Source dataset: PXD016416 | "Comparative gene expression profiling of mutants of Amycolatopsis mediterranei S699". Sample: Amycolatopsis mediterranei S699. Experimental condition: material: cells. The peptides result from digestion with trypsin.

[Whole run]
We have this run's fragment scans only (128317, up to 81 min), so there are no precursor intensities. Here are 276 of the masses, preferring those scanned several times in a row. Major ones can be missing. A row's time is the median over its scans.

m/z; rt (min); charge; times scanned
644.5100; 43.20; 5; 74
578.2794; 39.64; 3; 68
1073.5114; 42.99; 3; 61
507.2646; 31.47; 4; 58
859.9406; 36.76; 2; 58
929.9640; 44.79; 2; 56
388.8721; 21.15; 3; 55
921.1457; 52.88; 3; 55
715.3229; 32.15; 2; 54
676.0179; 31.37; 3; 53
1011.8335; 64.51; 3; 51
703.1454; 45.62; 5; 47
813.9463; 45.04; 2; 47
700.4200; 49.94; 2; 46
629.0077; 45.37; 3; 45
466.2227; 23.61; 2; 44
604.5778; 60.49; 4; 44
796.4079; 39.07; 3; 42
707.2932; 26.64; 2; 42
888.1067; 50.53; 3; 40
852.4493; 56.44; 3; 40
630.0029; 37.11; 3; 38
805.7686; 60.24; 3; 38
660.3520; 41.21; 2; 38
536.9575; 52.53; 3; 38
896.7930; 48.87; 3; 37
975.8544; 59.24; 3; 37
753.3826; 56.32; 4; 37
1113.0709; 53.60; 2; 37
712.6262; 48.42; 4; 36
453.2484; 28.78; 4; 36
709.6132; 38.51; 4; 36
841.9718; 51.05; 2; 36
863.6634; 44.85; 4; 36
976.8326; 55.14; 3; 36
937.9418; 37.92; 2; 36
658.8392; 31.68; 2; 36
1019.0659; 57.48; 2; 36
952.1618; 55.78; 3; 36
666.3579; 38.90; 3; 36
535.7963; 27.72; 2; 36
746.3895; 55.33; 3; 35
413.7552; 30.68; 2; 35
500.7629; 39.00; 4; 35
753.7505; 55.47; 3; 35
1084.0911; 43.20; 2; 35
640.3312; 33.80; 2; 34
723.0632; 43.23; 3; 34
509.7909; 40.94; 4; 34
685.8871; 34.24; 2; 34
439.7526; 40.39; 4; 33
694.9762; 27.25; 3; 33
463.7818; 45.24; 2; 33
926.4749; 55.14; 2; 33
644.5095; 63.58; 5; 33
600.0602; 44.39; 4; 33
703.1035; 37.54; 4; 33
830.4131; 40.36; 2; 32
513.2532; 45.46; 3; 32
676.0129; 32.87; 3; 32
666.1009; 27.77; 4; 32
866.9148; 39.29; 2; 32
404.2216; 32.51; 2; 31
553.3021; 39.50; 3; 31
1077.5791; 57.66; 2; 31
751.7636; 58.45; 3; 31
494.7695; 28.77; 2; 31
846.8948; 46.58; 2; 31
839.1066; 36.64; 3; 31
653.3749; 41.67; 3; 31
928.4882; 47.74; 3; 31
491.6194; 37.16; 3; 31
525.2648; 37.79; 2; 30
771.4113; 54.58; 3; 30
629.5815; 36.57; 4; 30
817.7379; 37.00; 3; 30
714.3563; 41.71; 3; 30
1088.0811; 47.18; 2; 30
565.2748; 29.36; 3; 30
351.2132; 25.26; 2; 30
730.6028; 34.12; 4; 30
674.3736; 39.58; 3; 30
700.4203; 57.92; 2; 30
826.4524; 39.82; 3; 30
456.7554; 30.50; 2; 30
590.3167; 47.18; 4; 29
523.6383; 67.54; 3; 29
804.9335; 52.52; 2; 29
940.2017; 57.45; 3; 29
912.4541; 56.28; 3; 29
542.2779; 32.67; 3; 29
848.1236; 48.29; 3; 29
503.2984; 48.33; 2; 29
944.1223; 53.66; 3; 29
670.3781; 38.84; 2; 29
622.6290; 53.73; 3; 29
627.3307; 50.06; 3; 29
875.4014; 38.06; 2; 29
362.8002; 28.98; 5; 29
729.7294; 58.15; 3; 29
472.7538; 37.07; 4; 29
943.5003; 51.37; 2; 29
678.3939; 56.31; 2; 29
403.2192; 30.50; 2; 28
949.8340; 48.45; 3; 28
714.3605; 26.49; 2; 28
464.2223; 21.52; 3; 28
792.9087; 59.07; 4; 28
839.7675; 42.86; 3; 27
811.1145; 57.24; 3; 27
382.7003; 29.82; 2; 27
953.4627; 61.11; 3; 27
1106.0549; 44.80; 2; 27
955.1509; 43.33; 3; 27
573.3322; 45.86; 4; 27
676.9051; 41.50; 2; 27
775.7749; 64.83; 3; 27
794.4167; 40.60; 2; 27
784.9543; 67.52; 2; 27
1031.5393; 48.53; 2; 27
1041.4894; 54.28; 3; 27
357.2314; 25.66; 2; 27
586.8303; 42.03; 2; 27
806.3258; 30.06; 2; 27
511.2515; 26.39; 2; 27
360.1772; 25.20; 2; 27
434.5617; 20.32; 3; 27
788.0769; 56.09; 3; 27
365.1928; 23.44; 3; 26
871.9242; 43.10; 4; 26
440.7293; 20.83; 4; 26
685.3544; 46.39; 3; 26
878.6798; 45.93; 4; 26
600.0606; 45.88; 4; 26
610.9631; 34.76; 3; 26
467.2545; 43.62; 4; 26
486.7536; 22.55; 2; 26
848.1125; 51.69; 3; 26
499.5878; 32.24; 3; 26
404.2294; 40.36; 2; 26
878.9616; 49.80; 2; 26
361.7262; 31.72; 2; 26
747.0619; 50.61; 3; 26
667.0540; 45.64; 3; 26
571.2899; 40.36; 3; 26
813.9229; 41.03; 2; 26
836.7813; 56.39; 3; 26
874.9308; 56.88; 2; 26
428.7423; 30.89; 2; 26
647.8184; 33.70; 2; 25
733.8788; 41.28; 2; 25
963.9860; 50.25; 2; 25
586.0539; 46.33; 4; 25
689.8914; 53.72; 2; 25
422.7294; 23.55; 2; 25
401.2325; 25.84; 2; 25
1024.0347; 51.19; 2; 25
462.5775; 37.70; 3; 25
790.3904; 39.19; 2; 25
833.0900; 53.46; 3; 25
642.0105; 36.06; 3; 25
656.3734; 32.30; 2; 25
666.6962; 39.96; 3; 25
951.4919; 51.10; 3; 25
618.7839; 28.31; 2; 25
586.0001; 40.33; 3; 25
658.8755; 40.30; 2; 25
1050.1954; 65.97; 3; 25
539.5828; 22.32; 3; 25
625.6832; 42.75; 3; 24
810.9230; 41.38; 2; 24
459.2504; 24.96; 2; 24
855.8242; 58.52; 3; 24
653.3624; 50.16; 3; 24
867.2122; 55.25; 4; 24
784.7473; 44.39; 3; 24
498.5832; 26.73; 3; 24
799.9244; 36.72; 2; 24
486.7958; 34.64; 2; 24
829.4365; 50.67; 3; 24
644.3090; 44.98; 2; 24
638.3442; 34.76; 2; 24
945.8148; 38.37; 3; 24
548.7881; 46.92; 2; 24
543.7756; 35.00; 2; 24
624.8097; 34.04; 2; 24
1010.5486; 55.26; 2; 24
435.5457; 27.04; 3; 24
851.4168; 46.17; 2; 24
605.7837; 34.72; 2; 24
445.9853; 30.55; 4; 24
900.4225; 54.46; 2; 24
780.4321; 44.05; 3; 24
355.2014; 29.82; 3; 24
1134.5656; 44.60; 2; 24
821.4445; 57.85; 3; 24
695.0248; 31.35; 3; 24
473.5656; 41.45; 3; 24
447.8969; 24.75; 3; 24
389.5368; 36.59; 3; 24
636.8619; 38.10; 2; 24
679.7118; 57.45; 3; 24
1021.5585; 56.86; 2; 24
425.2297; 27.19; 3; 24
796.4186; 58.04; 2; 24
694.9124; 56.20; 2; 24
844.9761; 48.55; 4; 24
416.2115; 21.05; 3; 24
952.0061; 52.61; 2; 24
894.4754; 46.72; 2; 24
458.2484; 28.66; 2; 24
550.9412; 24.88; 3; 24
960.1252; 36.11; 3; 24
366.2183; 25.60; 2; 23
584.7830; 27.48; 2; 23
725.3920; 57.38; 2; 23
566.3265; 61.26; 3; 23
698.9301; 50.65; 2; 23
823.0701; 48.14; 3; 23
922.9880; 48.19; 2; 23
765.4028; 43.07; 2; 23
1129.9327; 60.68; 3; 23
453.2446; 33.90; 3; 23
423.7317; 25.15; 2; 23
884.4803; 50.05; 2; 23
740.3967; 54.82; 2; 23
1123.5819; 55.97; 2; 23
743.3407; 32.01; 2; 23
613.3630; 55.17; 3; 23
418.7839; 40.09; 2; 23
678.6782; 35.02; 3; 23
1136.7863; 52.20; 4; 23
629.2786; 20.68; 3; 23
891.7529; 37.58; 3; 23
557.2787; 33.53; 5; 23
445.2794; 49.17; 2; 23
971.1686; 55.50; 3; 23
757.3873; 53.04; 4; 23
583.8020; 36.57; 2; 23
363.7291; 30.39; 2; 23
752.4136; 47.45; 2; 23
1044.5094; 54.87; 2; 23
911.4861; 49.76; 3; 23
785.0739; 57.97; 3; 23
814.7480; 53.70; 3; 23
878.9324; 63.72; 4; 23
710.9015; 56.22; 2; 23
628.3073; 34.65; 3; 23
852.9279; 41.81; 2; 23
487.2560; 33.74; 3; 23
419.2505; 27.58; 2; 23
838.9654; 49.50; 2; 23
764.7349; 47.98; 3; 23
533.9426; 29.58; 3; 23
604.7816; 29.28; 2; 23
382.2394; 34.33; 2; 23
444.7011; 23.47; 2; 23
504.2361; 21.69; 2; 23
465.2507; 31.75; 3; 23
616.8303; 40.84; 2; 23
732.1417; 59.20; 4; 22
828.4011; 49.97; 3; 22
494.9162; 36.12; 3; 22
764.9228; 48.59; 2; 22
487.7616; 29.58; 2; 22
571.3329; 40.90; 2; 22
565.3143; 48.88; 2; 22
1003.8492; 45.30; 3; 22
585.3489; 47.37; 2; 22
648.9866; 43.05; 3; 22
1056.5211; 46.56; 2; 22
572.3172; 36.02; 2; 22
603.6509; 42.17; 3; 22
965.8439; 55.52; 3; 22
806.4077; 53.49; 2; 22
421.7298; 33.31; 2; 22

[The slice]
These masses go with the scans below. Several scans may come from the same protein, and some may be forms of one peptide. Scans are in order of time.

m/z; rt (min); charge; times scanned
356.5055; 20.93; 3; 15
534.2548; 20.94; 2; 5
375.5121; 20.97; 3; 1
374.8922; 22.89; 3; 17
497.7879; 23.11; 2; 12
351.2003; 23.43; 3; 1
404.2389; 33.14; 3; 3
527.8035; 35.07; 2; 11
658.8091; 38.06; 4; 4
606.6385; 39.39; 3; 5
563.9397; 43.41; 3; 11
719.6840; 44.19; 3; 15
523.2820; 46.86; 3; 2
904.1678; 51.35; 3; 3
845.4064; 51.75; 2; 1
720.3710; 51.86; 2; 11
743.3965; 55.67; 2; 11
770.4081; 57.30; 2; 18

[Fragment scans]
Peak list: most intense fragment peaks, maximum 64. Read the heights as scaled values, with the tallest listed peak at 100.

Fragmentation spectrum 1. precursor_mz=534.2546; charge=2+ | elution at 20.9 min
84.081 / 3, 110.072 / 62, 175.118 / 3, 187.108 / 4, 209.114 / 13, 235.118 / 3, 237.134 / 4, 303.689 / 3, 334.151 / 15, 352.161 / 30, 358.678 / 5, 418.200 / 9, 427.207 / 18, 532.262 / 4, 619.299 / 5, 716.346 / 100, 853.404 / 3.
Explained peaks: y6 = 716.35 | imm. H = 110.07 | b3 = 352.16 | y7^2+ = 427.21 | b3-H2O = 334.15 | y7-H2O^2+ = 418.20 | y6^2+ = 358.68 | y5 = 619.30 | int VH = 237.13 | a2 = 187.11 | y4 = 532.26 | int HP = 235.12 | y1 = 175.12 | y7 = 853.40
Candidate: DVHPSHYGR (prob. 99%)
From: DNA-directed RNA polymerase subunit beta (rpoB, Q9L637)

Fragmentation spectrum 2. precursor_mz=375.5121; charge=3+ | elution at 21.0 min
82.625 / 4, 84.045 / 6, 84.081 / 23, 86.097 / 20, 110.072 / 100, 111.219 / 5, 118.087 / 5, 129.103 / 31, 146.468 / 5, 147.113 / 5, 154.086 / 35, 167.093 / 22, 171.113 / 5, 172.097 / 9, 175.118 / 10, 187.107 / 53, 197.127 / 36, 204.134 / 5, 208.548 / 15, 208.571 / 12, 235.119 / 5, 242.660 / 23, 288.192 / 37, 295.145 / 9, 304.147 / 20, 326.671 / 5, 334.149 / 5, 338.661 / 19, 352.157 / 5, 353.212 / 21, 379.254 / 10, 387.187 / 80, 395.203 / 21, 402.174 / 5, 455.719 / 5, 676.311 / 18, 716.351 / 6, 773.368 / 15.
Relative to scan 1, this peptide measures about 57.02 Da heavier. Shared peaks include that scan's b3 and y1. Shifted by that mass, divided by the ion's charge: scan 1's y5 to 676.31, y6 to 773.37, y6^2+ to 387.19, y7^2+ to 455.72.
Explained peaks: imm. H = 110.07 | y6^2+ = 387.19 | a2 = 187.11 | y3 = 395.20 | y7^3+ = 304.15 | y5^2+ = 338.66 | y5 = 676.31 | y6 = 773.37 | y1 = 175.12 | y4^2+ = 295.15 | int HP = 235.12 | b3-H2O = 334.15 | b3 = 352.16 | y7^2+ = 455.72
Candidate: DVHPSH[+57.0215]YGR (prob. 90%)
From: DNA-directed RNA polymerase subunit beta (rpoB, Q9L637)

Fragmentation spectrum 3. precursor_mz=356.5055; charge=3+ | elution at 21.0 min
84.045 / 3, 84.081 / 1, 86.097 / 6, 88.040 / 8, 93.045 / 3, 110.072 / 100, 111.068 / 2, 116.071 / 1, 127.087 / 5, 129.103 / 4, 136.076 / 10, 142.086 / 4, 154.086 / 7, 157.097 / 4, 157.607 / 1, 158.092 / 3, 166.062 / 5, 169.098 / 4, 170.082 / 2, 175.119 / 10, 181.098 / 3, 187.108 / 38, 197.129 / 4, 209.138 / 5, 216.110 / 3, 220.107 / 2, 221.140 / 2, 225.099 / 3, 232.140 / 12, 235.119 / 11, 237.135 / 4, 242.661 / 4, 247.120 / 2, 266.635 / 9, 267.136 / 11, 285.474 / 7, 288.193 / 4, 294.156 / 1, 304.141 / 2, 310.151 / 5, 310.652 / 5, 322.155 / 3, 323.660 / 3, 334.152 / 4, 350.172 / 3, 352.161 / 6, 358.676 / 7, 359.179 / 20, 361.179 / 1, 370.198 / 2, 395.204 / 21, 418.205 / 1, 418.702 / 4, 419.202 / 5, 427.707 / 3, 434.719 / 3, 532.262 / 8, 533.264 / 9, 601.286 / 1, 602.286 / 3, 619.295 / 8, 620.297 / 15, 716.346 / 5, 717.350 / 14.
Same neutral mass as scan 1, at another charge and at about the same time. Shared peaks include scan 1's b3, y1, y4, y5, y6 and y6^2+.
Explained peaks: imm. H = 110.07 | a2 = 187.11 | y3 = 395.20 | y2 = 232.14 | int HP = 235.12 | imm. Y = 136.08 | y1 = 175.12 | y4^2+ = 266.64 | y5 = 619.30 | y4 = 532.26 | a1 = 88.04 | y6^2+ = 358.68 | b3 = 352.16 | y6 = 716.35 | int VH-CO = 209.14 | y5^2+ = 310.15 | int VH = 237.14 | b3-H2O = 334.15 | int SH = 225.10 | y1-NH3 = 158.09 | y5-H2O = 601.29 | y7-H2O^2+ = 418.21
Candidate: DVHPSHYGR (prob. 99%)
From: DNA-directed RNA polymerase subunit beta (rpoB, Q9L637)

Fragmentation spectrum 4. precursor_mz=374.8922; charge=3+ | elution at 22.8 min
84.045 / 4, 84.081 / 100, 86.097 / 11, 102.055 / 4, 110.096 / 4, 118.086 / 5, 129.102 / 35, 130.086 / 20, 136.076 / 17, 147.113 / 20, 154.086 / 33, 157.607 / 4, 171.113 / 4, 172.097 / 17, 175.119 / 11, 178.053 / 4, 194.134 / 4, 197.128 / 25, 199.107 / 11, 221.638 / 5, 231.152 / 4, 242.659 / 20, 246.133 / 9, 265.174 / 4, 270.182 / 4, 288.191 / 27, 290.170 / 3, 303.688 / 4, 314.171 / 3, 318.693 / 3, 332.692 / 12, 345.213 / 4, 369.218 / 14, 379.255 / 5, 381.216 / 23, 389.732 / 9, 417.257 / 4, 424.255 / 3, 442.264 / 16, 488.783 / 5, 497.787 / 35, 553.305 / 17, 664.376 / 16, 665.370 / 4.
Explained peaks: imm. K-NH3 = 84.08 | y9^2+ = 497.79 | y1-H2O = 129.10 | b7-NH3^2+ = 381.22 | y1 = 147.11 | y1-NH3 = 130.09 | y5-H2O = 553.31 | y4 = 442.26 | b6-NH3 = 664.38 | precursor-NH3^3+ = 369.22 | b6-NH3^2+ = 332.69 | imm. L/I = 86.10 | b7^2+ = 389.73 | y4^2+ = 221.64 | b9^2+ = 488.78 | imm. E-H2O = 84.05 | y3 = 345.21 | imm. E = 102.06 | y4-H2O = 424.26
Candidate: KLRPGEPPTK (prob. 90%)
From: DNA-directed RNA polymerase subunit beta (rpoB, Q9L637)

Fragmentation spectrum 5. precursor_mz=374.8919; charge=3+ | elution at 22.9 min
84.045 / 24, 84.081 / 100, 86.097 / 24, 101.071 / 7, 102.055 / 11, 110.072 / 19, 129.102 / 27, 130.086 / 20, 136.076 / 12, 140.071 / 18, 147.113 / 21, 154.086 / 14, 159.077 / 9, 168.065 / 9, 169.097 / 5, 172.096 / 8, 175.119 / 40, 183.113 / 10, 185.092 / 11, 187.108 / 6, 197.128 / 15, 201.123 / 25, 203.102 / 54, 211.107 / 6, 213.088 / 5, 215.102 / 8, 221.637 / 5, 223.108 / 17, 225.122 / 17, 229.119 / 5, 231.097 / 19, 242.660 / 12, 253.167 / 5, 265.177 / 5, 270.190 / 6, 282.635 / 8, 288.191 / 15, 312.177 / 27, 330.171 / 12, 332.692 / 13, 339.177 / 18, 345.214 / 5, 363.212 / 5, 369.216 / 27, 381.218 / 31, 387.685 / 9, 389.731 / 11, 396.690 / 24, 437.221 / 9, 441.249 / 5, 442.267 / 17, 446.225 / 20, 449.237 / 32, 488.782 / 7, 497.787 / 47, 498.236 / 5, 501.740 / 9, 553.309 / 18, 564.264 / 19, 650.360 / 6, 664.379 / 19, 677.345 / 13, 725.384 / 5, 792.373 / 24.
Same precursor as scan 4 and at about the same time. Recurring here: that scan's b7^2+, b9^2+, y1, y3, y4, y4^2+ and y9^2+.
Explained peaks: imm. K-NH3 = 84.08 | y9^2+ = 497.79 | b7-NH3^2+ = 381.22 | precursor-NH3^3+ = 369.22 | y1-H2O = 129.10 | imm. L/I = 86.10 | imm. E-H2O = 84.05 | y1 = 147.11 | y1-NH3 = 130.09 | b6-NH3 = 664.38 | y4 = 442.27 | b6-NH3^2+ = 332.69 | imm. E = 102.06 | b7^2+ = 389.73 | b9^2+ = 488.78 | y3 = 345.21 | y8^2+ = 441.25 | y7 = 725.38 | y4^2+ = 221.64
Candidate: KLRPGEPPTK (prob. 99%)
From: DNA-directed RNA polymerase subunit beta (rpoB, Q9L637)

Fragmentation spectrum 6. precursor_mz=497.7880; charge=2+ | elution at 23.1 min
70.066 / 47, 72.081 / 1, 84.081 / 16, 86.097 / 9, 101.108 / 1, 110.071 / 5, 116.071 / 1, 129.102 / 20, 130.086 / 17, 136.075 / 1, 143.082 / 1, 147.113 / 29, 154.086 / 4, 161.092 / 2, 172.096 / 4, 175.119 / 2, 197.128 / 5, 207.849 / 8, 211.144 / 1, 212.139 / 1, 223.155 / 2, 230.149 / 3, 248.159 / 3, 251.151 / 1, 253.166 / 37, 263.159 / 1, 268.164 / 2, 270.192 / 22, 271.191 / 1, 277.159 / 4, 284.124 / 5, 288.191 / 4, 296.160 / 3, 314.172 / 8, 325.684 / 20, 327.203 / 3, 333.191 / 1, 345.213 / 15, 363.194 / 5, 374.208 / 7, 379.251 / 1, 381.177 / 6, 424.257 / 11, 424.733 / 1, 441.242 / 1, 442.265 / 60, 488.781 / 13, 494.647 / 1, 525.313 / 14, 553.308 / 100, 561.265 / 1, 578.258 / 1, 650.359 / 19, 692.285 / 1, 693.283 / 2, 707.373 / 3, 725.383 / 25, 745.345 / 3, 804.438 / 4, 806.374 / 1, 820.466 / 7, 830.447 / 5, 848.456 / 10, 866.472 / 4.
Against scan 5, this peptide measures about 128.09 Da lighter. Recurring here: that scan's y1, y3, y4, y7 and y8^2+. Shifted by that mass, divided by the ion's charge: scan 5's b7^2+ to 325.68 (b6^2+ here), b9^2+ to 424.73 (b8^2+ here).
Explained peaks: b5 = 553.31 | y4 = 442.27 | imm. P = 70.07 | b2-NH3 = 253.17 | y1 = 147.11 | y7 = 725.38 | b2 = 270.19 | y1-H2O = 129.10 | b6^2+ = 325.68 | b6 = 650.36 | y1-NH3 = 130.09 | imm. K-NH3 = 84.08 | y3 = 345.21 | a5 = 525.31 | precursor-H2O^2+ = 488.78 | y4-H2O = 424.26 | b8 = 848.46 | imm. L/I = 86.10 | a8 = 820.47 | b7^2+ = 374.21 | int PGEP = 381.18 | b8-H2O = 830.45 | y7^2+ = 363.19 | int PGE = 284.12 | b5^2+ = 277.16 | int PPT = 296.16 | y2 = 248.16 | y2-H2O = 230.15 | y7-H2O = 707.37 | y3-H2O = 327.20 | y8^2+ = 441.24 | b8^2+ = 424.73 | imm. K = 101.11
Candidate: LRPGEPPTK (prob. 99%)
From: DNA-directed RNA polymerase subunit beta (rpoB, Q9L637)

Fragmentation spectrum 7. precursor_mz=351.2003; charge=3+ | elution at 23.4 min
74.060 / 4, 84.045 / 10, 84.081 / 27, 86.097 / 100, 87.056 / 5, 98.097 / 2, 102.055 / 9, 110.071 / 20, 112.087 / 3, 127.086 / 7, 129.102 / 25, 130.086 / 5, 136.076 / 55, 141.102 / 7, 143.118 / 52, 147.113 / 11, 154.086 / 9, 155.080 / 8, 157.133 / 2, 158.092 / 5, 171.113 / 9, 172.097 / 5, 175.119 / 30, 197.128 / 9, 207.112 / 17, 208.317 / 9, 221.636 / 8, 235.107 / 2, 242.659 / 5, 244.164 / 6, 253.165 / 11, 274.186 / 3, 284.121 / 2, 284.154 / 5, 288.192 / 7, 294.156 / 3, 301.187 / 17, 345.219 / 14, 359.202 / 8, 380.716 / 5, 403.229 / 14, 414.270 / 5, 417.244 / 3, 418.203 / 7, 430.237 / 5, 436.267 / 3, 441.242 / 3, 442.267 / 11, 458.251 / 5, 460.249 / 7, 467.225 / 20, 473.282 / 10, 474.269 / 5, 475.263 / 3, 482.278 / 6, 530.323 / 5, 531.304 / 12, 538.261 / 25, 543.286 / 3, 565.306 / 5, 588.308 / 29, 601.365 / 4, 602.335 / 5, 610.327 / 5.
Explained peaks: no ion series assigned
Candidate: none found

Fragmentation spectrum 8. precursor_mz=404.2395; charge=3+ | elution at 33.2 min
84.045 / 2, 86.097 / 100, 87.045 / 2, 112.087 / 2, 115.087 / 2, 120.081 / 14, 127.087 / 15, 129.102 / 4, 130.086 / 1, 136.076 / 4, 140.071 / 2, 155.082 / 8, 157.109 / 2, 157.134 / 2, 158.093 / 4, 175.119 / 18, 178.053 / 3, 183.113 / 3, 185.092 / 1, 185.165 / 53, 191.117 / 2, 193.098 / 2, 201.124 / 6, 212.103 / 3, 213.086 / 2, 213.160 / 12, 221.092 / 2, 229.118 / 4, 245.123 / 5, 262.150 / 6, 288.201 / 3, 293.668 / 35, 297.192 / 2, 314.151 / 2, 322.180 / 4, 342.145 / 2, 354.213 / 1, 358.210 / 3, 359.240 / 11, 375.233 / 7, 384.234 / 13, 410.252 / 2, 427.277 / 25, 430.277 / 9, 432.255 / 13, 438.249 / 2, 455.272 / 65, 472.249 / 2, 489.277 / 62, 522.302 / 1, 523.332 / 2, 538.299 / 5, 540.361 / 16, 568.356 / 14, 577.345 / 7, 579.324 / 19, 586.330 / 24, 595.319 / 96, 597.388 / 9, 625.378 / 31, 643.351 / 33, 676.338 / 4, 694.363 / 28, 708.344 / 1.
Explained peaks: imm. L/I = 86.10 | b4 = 455.27 | y5 = 489.28 | y6^2+ = 293.67 | y7 = 643.35 | b6 = 625.38 | a4 = 427.28 | y6 = 586.33 | y1 = 175.12 | a5 = 540.36 | b2-NH3^2+ = 127.09 | b5 = 568.36 | y4 = 432.26 | b3 = 384.23 | int GP = 155.08 | y3 = 375.23 | int LS = 201.12 | y2 = 262.15 | y2-NH3 = 245.12 | y7^2+ = 322.18 | y1-NH3 = 158.09 | int LS-H2O = 183.11 | int GPG = 212.10 | y3-NH3 = 358.21 | b4-NH3 = 438.25 | imm. R-NH3 = 112.09 | y5-NH3 = 472.25 | y1-H2O = 157.11
Candidate: RLNALGPGGLSR (prob. 99%)
From: DNA-directed RNA polymerase subunit beta (rpoB, Q9L637)

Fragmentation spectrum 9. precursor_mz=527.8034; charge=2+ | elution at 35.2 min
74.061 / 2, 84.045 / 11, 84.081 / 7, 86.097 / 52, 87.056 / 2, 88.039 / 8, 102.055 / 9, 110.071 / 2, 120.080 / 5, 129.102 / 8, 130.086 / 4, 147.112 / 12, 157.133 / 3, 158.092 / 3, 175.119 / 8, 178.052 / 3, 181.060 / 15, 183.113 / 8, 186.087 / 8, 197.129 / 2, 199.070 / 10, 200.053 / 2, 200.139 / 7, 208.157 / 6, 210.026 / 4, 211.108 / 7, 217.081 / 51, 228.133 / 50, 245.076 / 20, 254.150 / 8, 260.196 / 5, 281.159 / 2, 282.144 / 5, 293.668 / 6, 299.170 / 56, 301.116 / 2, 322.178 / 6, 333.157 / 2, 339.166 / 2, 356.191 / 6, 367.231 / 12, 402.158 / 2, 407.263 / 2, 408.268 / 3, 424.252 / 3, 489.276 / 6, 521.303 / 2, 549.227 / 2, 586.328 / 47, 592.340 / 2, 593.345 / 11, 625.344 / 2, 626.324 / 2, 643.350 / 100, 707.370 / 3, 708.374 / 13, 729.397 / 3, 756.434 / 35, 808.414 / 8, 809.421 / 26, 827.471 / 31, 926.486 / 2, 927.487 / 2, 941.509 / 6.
Against scan 8, this peptide measures about 156.10 Da lighter. Recurring here: that scan's y1, y5, y6, y6^2+, y7 and y7^2+. Shifted by that mass: that scan's b3 to 228.13 (b2 here), b4 to 299.17 (b3 here).
Explained peaks: y7 = 643.35 | b3 = 299.17 | imm. L/I = 86.10 | b2 = 228.13 | y6 = 586.33 | y8 = 756.43 | y9 = 827.47 | y1 = 175.12 | int NA = 186.09 | b2-NH3 = 211.11 | a2 = 200.14 | y7^2+ = 322.18 | y6^2+ = 293.67 | y10 = 941.51 | int NALG = 356.19 | y5 = 489.28 | b3-NH3 = 282.14 | y1-NH3 = 158.09 | imm. N = 87.06 | y7-H2O = 625.34 | y7-NH3 = 626.32 | b3-H2O = 281.16
Candidate: LNALGPGGLSR (prob. 99%)
From: DNA-directed RNA polymerase subunit beta (rpoB, Q9L637)
Likely interfering peptide: DETDANFLK [z=2] - y1 = 147.11 | b2 = 245.08 | y2 = 260.20 | y3 = 407.26 | y4 = 521.30 | y5 = 592.34 | y6 = 707.37 | y7 = 808.41

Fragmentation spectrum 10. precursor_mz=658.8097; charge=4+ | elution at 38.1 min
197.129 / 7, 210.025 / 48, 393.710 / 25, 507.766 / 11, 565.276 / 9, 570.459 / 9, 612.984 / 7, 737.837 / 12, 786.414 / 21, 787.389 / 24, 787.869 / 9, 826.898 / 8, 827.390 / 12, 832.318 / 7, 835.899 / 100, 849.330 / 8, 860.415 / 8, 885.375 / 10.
Explained peaks: y14^2+ = 835.90 | y6^2+ = 393.71 | y6 = 786.41 | y14-NH3^2+ = 827.39 | y12^2+ = 737.84 | y8^2+ = 507.77 | y9^2+ = 565.28 | b8 = 849.33 | y14-H2O^2+ = 826.90 | b8-NH3 = 832.32 | int PV = 197.13
Candidate: M[+15.9949]TAANNTEIPVETDDIDHFGNRR (prob. 90%)
From: DNA-directed RNA polymerase subunit beta (rpoB, Q9L637)

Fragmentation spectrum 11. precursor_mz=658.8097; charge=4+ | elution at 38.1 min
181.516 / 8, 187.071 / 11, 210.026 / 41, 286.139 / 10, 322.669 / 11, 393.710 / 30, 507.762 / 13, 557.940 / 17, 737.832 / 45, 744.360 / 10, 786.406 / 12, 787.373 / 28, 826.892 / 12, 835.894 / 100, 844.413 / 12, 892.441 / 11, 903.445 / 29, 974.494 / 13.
The same precursor as scan 10 and at about the same time. The peaks in common include that scan's y6, y6^2+, y8^2+, y12^2+ and y14^2+.
Explained peaks: y14^2+ = 835.89 | y12^2+ = 737.83 | y6^2+ = 393.71 | y13^2+ = 787.37 | y8^2+ = 507.76 | y6 = 786.41 | y14-H2O^2+ = 826.89 | y15^2+ = 892.44
Candidate: M[+15.9949]TAANNTEIPVETDDIDHFGNRR (prob. 90%)
From: DNA-directed RNA polymerase subunit beta (rpoB, Q9L637)

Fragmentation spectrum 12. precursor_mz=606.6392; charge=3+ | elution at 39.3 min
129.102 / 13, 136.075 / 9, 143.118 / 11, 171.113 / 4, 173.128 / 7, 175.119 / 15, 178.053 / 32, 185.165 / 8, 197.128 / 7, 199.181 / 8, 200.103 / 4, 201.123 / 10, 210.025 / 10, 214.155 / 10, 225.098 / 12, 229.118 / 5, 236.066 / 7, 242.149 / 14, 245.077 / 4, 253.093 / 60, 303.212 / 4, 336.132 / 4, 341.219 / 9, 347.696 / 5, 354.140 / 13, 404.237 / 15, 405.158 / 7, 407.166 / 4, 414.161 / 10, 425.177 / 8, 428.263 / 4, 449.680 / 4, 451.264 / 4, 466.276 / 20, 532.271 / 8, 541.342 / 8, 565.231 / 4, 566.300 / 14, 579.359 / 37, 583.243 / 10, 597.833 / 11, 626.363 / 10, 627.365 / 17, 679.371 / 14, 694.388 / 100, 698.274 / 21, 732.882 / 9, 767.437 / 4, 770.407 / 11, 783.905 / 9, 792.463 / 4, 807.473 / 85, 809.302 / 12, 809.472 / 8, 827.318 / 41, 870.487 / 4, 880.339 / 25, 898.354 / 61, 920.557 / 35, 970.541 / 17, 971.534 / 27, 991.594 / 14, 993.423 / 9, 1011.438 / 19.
Explained peaks: y5 = 694.39 | y6 = 807.47 | b9 = 898.35 | b2 = 253.09 | b8 = 827.32 | y4 = 579.36 | y7 = 920.56 | b9-H2O = 880.34 | b7 = 698.27 | y3 = 466.28 | b10 = 1011.44 | y6^2+ = 404.24 | y8 = 991.59 | y1-H2O = 129.10 | b3 = 354.14 | b8-H2O = 809.30 | a2 = 225.10 | b6 = 583.24 | int LD-CO = 201.12 | b8^2+ = 414.16 | imm. Y = 136.08 | b10-H2O = 993.42 | y13^2+ = 732.88 | b4 = 425.18 | b8-H2O^2+ = 405.16 | y5^2+ = 347.70 | int LD = 229.12 | b9^2+ = 449.68 | y2 = 303.21 | b4-H2O = 407.17 | int DE = 245.08 | b3-H2O = 336.13 | b6-H2O = 565.23
Candidate: DHTAGTDEALLDIYRK (prob. 99%)
From: DNA-directed RNA polymerase subunit beta (rpoB, Q9L637)

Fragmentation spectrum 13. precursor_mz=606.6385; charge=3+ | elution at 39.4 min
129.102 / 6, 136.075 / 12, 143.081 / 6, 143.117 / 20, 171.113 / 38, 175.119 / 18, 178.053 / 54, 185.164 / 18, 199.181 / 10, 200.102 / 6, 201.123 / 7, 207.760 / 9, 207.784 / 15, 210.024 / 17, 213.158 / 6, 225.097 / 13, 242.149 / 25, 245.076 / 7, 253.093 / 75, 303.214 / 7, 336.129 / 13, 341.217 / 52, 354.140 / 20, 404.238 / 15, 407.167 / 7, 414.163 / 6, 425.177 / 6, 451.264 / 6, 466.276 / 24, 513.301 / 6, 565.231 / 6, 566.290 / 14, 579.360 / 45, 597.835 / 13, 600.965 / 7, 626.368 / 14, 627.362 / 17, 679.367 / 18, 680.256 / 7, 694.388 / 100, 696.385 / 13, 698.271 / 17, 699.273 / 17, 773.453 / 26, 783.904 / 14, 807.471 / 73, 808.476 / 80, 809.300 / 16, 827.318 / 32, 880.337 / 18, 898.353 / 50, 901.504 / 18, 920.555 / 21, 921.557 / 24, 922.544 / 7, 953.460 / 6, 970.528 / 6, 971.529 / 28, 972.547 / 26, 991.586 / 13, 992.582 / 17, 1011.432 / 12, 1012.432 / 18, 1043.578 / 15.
Same precursor as scan 12 and at about the same time. The peaks in common include scan 12's y2, y3, y4, y5, y6, y6^2+, y7 and y8.
Explained peaks: y5 = 694.39 | b2 = 253.09 | y6 = 807.47 | b9 = 898.35 | y4 = 579.36 | b8 = 827.32 | y3 = 466.28 | y7 isotope = 921.56 | y7 = 920.56 | b3 = 354.14 | b9-H2O = 880.34 | b7 = 698.27 | b8-H2O = 809.30 | y6^2+ = 404.24 | a2 = 225.10 | b3-H2O = 336.13 | y8 = 991.59 | imm. Y = 136.08 | b10 = 1011.43 | y2 = 303.21 | precursor-NH3^3+ = 600.97 | b7-H2O = 680.26 | int DE = 245.08 | b4-H2O = 407.17 | b4 = 425.18 | b8^2+ = 414.16 | y1-H2O = 129.10 | b6-H2O = 565.23
Candidate: DHTAGTDEALLDIYRK (prob. 99%)
From: DNA-directed RNA polymerase subunit beta (rpoB, Q9L637)
Likely interfering peptide: VAAAQFLTAPPK [z=2] - b2 = 171.11 | b3 = 242.15 | y3 = 341.22 | y5 = 513.30 | y7 = 773.45 | b10 = 970.53 | y9 = 972.55

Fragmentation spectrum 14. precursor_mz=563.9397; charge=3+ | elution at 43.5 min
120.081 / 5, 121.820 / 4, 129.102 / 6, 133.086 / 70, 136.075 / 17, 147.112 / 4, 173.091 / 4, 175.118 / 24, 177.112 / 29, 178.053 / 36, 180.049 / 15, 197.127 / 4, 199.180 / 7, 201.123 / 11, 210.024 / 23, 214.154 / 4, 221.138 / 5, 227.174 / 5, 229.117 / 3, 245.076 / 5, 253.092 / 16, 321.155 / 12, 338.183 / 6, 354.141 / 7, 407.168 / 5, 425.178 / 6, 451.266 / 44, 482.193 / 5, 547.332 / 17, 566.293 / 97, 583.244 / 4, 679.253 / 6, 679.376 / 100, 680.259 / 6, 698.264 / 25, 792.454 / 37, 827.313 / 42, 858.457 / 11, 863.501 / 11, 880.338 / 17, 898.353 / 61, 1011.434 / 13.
Compared with scan 13, this peptide measures about 128.10 Da lighter. Shared peaks include that scan's b2, b3, b4, b7, b8, b9 and b10. Shifted by that mass: that scan's y2 to 175.12 (y1 here), y3 to 338.18 (y2 here), y4 to 451.27 (y3 here), y5 to 566.29 (y4 here), y6 to 679.38 (y5 here).
Explained peaks: y5 = 679.38 | y4 = 566.29 | b9 = 898.35 | y3 = 451.27 | b8 = 827.31 | y6 = 792.45 | b7 = 698.26 | y1 = 175.12 | b9-H2O = 880.34 | imm. Y = 136.08 | b2 = 253.09 | b10 = 1011.43 | y2-NH3 = 321.16 | int LD-CO = 201.12 | y7 = 863.50 | int LL-CO = 199.18 | b3 = 354.14 | y2 = 338.18 | b7-H2O = 680.26 | b4 = 425.18 | b4-H2O = 407.17 | int DE = 245.08 | int LL = 227.17 | b5 = 482.19 | b6 = 583.24 | int TA = 173.09 | int LD = 229.12
Candidate: DHTAGTDEALLDIYR (prob. 99%)
From: DNA-directed RNA polymerase subunit beta (rpoB, Q9L637)

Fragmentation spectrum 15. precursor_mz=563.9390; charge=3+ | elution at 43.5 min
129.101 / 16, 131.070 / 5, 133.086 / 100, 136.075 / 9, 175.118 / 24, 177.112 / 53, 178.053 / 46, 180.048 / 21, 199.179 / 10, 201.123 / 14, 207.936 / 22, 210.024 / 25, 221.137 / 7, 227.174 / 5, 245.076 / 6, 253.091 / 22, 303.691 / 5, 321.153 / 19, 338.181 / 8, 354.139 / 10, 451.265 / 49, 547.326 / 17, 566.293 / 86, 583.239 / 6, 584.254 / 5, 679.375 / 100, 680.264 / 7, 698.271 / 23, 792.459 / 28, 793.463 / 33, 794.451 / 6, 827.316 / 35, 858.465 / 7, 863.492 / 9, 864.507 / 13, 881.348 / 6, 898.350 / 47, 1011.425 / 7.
The same precursor as scan 14 and at about the same time. Shared peaks include that scan's b10, y1, y2, y3, y4, y5, y6 and y7.
Explained peaks: y5 = 679.38 | y4 = 566.29 | y3 = 451.27 | b9 = 898.35 | b8 = 827.32 | y6 = 792.46 | y1 = 175.12 | b7 = 698.27 | b2 = 253.09 | y2-NH3 = 321.15 | b3 = 354.14 | int LL-CO = 199.18 | imm. Y = 136.08 | y7 = 863.49 | y2 = 338.18 | b10 = 1011.43 | b7-H2O = 680.26 | b6 = 583.24 | int DE = 245.08 | int LL = 227.17
Candidate: DHTAGTDEALLDIYR (prob. 99%)
From: DNA-directed RNA polymerase subunit beta (rpoB, Q9L637)

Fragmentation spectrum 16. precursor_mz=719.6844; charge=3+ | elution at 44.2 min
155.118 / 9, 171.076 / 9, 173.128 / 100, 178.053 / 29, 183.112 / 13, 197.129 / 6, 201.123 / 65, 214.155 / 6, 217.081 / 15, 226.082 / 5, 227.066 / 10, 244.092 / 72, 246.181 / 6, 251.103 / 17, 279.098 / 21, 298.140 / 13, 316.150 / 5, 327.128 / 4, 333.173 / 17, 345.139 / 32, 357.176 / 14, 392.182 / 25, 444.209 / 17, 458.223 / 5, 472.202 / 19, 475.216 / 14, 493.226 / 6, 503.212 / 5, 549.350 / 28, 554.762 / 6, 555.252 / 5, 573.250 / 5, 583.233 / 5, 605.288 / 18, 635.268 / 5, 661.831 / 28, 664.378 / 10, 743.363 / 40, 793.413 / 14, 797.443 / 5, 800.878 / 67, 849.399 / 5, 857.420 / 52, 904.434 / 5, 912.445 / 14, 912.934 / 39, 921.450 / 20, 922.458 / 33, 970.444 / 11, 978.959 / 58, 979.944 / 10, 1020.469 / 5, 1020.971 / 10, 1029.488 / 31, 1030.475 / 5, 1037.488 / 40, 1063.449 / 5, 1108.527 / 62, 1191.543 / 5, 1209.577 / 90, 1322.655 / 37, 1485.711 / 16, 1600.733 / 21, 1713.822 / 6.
Explained peaks: a2 = 173.13 | y10 = 1209.58 | int DQ = 244.09 | y13^2+ = 800.88 | b2 = 201.12 | y9 = 1108.53 | y16^2+ = 978.96 | y14^2+ = 857.42 | y12^2+ = 743.36 | y8 = 1037.49 | y15-NH3^2+ = 912.93 | y11 = 1322.66 | y7 = 922.46 | int TDQ = 345.14 | y17^2+ = 1029.49 | y4 = 549.35 | y11^2+ = 661.83 | int IDY = 392.18 | y13 = 1600.73 | int DY = 279.10 | y15^2+ = 921.45 | int DQID = 472.20 | y10^2+ = 605.29 | b4 = 444.21 | int DY-CO = 251.10 | y12 = 1485.71 | int TD = 217.08 | y6 = 793.41 | y15-H2O^2+ = 912.45 | int DQI = 357.18 | b2-H2O = 183.11 | b3-H2O = 298.14 | y16-NH3^2+ = 970.44 | y5 = 664.38 | y17-NH3^2+ = 1020.97 | int DYLT = 493.23 | y2 = 246.18 | y14 = 1713.82 | y3^2+ = 197.13 | y9^2+ = 554.76 | y8-NH3 = 1020.47 | b3 = 316.15 | int TDQI = 458.22 | int TDQ-H2O = 327.13
Candidate: VTDQIDYLTADEEDRFVK (prob. 99%)
From: DNA-directed RNA polymerase subunit beta (rpoB, Q9L637)

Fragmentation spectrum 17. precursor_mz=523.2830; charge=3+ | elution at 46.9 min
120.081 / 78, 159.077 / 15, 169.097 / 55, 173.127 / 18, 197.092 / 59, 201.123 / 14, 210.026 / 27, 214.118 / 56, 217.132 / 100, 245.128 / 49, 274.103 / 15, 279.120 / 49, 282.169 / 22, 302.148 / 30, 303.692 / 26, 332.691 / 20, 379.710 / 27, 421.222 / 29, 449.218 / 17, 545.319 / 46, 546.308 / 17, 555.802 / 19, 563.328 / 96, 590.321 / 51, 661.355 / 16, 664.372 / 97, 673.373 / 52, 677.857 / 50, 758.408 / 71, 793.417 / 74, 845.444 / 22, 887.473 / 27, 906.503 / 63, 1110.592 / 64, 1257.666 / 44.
Explained peaks: int PF-CO = 217.13 | y5 = 664.37 | y4 = 563.33 | imm. F = 120.08 | y6 = 793.42 | y9 = 1110.59 | y7 = 906.50 | b2-NH3 = 197.09 | b2 = 214.12 | y11^2+ = 677.86 | int PF = 245.13 | y10 = 1257.67 | int PFG = 302.15 | y4^2+ = 282.17 | y5^2+ = 332.69 | y9^2+ = 555.80 | y4-NH3 = 546.31 | int PFGF = 449.22
Candidate: VNPFGFIETPYRK (prob. 99%)
From: DNA-directed RNA polymerase subunit beta (rpoB, Q9L637)
Likely interfering peptide: GTDVQAWIR [z=2] - b2 = 159.08 | b3 = 274.10 | y4 = 545.32 | y5 = 673.37 | y7 = 887.47

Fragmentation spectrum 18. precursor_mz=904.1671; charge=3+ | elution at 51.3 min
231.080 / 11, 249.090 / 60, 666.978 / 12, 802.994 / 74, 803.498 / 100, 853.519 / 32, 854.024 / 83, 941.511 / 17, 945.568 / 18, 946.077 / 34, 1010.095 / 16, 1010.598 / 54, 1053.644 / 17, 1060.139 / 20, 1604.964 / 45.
Explained peaks: y15^2+ isotope = 803.50 | y15^2+ = 802.99 | b2 = 249.09 | y15 = 1604.96 | y18^2+ isotope = 946.08 | y16^2+ = 853.52 | y18^2+ = 945.57 | y19^2+ = 1010.10 | b2-H2O = 231.08
Candidate: M[+15.9949]TTQDVEAITPQTLINIRPIGAAIK (prob. 60%)
From: DNA-directed RNA polymerase subunit beta (rpoB, Q9L637), if the peptide is right

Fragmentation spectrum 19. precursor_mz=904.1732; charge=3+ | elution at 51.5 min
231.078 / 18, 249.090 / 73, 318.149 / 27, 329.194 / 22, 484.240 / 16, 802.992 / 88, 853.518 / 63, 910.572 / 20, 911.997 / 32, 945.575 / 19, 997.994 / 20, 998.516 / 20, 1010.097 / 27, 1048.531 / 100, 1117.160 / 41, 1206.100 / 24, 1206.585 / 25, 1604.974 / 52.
Explained peaks: y15^2+ = 802.99 | b2 = 249.09 | y16^2+ = 853.52 | y15 = 1604.97 | y19^2+ = 1010.10 | y18^2+ = 945.58 | b2-H2O = 231.08
Candidate: M[+15.9949]TTQDVEAITPQTLINIRPIGAAIK (prob. 90%)
From: DNA-directed RNA polymerase subunit beta (rpoB, Q9L637)

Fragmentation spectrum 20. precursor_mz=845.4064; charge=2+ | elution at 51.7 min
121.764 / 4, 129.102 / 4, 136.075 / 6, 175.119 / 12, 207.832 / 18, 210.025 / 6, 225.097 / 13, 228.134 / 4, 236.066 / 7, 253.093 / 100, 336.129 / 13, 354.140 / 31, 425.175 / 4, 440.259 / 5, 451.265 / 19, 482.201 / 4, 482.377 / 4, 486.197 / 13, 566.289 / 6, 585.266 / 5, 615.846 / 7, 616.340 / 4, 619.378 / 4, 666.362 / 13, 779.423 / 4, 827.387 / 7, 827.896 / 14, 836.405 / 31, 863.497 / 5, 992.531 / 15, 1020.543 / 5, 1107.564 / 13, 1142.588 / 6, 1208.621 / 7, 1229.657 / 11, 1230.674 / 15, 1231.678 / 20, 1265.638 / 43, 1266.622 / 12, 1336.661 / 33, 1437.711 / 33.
The same neutral mass as scan 14, at another charge, but 8 min later. Recurring here: that scan's b2, b3, b4, b5, y1, y3, y4 and y7.
Explained peaks: b2 = 253.09 | y11 = 1265.64 | y12 = 1336.66 | y13 = 1437.71 | b3 = 354.14 | precursor-H2O^2+ = 836.41 | y3 = 451.27 | y8 = 992.53 | b3-H2O = 336.13 | y9 = 1107.56 | a2 = 225.10 | y1 = 175.12 | y10 = 1208.62 | imm. Y = 136.08 | y4 = 566.29 | y7 = 863.50 | b4 = 425.18 | b5 = 482.20
Candidate: DHTAGTDEALLDIYR (prob. 99%)
From: DNA-directed RNA polymerase subunit beta (rpoB, Q9L637)

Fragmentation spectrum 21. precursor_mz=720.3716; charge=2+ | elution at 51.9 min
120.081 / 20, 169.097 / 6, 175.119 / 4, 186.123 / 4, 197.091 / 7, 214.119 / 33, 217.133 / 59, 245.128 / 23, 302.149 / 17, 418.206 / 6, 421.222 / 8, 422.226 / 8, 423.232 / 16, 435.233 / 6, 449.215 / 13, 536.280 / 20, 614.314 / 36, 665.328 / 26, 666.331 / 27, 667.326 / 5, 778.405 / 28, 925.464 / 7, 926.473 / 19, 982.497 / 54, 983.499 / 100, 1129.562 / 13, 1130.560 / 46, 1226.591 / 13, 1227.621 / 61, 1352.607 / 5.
Against scan 17, the neutral mass is about 128.10 Da lighter. Recurring here: that scan's b2. Shifted by that mass: scan 17's y4 to 435.23 (y3 here), y5 to 536.28 (y4 here), y6 to 665.33 (y5 here), y7 to 778.41 (y6 here), y9 to 982.50 (y8 here).
Explained peaks: y8 = 982.50 | b2 = 214.12 | y6 = 778.41 | y5 = 665.33 | imm. F = 120.08 | y4 = 536.28 | int PFG = 302.15 | int PFGF = 449.22 | y9 = 1129.56 | y7 = 925.46 | b2-NH3 = 197.09 | y3 = 435.23 | y3-NH3 = 418.21 | a2 = 186.12 | y1 = 175.12
Candidate: VNPFGFIETPYR (prob. 99%)
From: DNA-directed RNA polymerase subunit beta (rpoB, Q9L637)

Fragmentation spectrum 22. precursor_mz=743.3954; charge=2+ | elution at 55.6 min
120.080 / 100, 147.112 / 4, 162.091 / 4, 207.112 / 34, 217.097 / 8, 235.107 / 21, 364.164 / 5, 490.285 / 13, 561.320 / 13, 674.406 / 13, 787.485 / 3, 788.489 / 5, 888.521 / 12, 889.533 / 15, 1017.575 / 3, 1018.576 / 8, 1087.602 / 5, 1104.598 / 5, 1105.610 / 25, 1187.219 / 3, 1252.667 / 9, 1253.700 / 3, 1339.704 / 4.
Explained peaks: imm. F = 120.08 | a2 = 207.11 | b2 = 235.11 | y6 = 674.41 | y4 = 490.29 | y5 = 561.32 | b2-H2O = 217.10 | b3-H2O = 364.16 | y10 = 1104.60 | y10-NH3 = 1087.60 | y1 = 147.11 | y9 = 1017.58 | y7 = 787.49
Candidate: FSFSETLLATLEK (prob. 99%)
From: DNA-directed RNA polymerase subunit beta (rpoB, Q9L637)

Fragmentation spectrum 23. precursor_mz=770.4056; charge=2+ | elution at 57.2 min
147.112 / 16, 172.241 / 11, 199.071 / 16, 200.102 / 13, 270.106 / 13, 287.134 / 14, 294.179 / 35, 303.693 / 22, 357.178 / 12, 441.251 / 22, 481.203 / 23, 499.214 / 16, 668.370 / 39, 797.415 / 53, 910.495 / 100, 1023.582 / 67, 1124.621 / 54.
Explained peaks: y7 = 910.50 | y8 = 1023.58 | y9 = 1124.62 | y6 = 797.42 | y5 = 668.37 | y2 = 294.18 | y3 = 441.25 | y1 = 147.11 | b5-H2O = 499.21 | b2-H2O = 199.07 | int SAQ = 287.13 | b3-H2O = 270.11 | int AQ = 200.10
Candidate: ESAQTLLENLFFK (prob. 99%)
From: DNA-directed RNA polymerase subunit beta (rpoB, Q9L637)

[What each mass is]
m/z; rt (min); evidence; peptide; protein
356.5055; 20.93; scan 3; DVHPSHYGR; rpoB
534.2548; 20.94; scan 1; DVHPSHYGR; rpoB
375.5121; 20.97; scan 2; DVHPSH[+57.0215]YGR; rpoB
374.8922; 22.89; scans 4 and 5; KLRPGEPPTK; rpoB
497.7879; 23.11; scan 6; LRPGEPPTK; rpoB
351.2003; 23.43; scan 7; unknown; -
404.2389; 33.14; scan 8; RLNALGPGGLSR; rpoB
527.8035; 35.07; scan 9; LNALGPGGLSR; rpoB
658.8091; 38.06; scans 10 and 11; M[+15.9949]TAANNTEIPVETDDIDHFGNRR; rpoB
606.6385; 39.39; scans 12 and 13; DHTAGTDEALLDIYRK; rpoB
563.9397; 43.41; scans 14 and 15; DHTAGTDEALLDIYR; rpoB
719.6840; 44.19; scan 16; VTDQIDYLTADEEDRFVK; rpoB
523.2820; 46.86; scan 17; VNPFGFIETPYRK; rpoB
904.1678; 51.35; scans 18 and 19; M[+15.9949]TTQDVEAITPQTLINIRPIGAAIK; rpoB
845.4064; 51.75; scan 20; DHTAGTDEALLDIYR; rpoB
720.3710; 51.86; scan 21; VNPFGFIETPYR; rpoB
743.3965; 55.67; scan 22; FSFSETLLATLEK; rpoB
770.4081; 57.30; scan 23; ESAQTLLENLFFK; rpoB

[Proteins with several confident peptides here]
- Scans 1, 2, 3, 4, 5, 6, 8, 9, 10, 11, 12, 13, 14, 15, 16, 17, 19, 20, 21, 22 and 23: 14 peptides of DNA-directed RNA polymerase subunit beta (rpoB, Q9L637). These scans cover residues 245-295, 346-368, 395-419, 445-456, 465-473, 497-509 and 515-532 of its 1167 residues. Scan 18 may belong here too.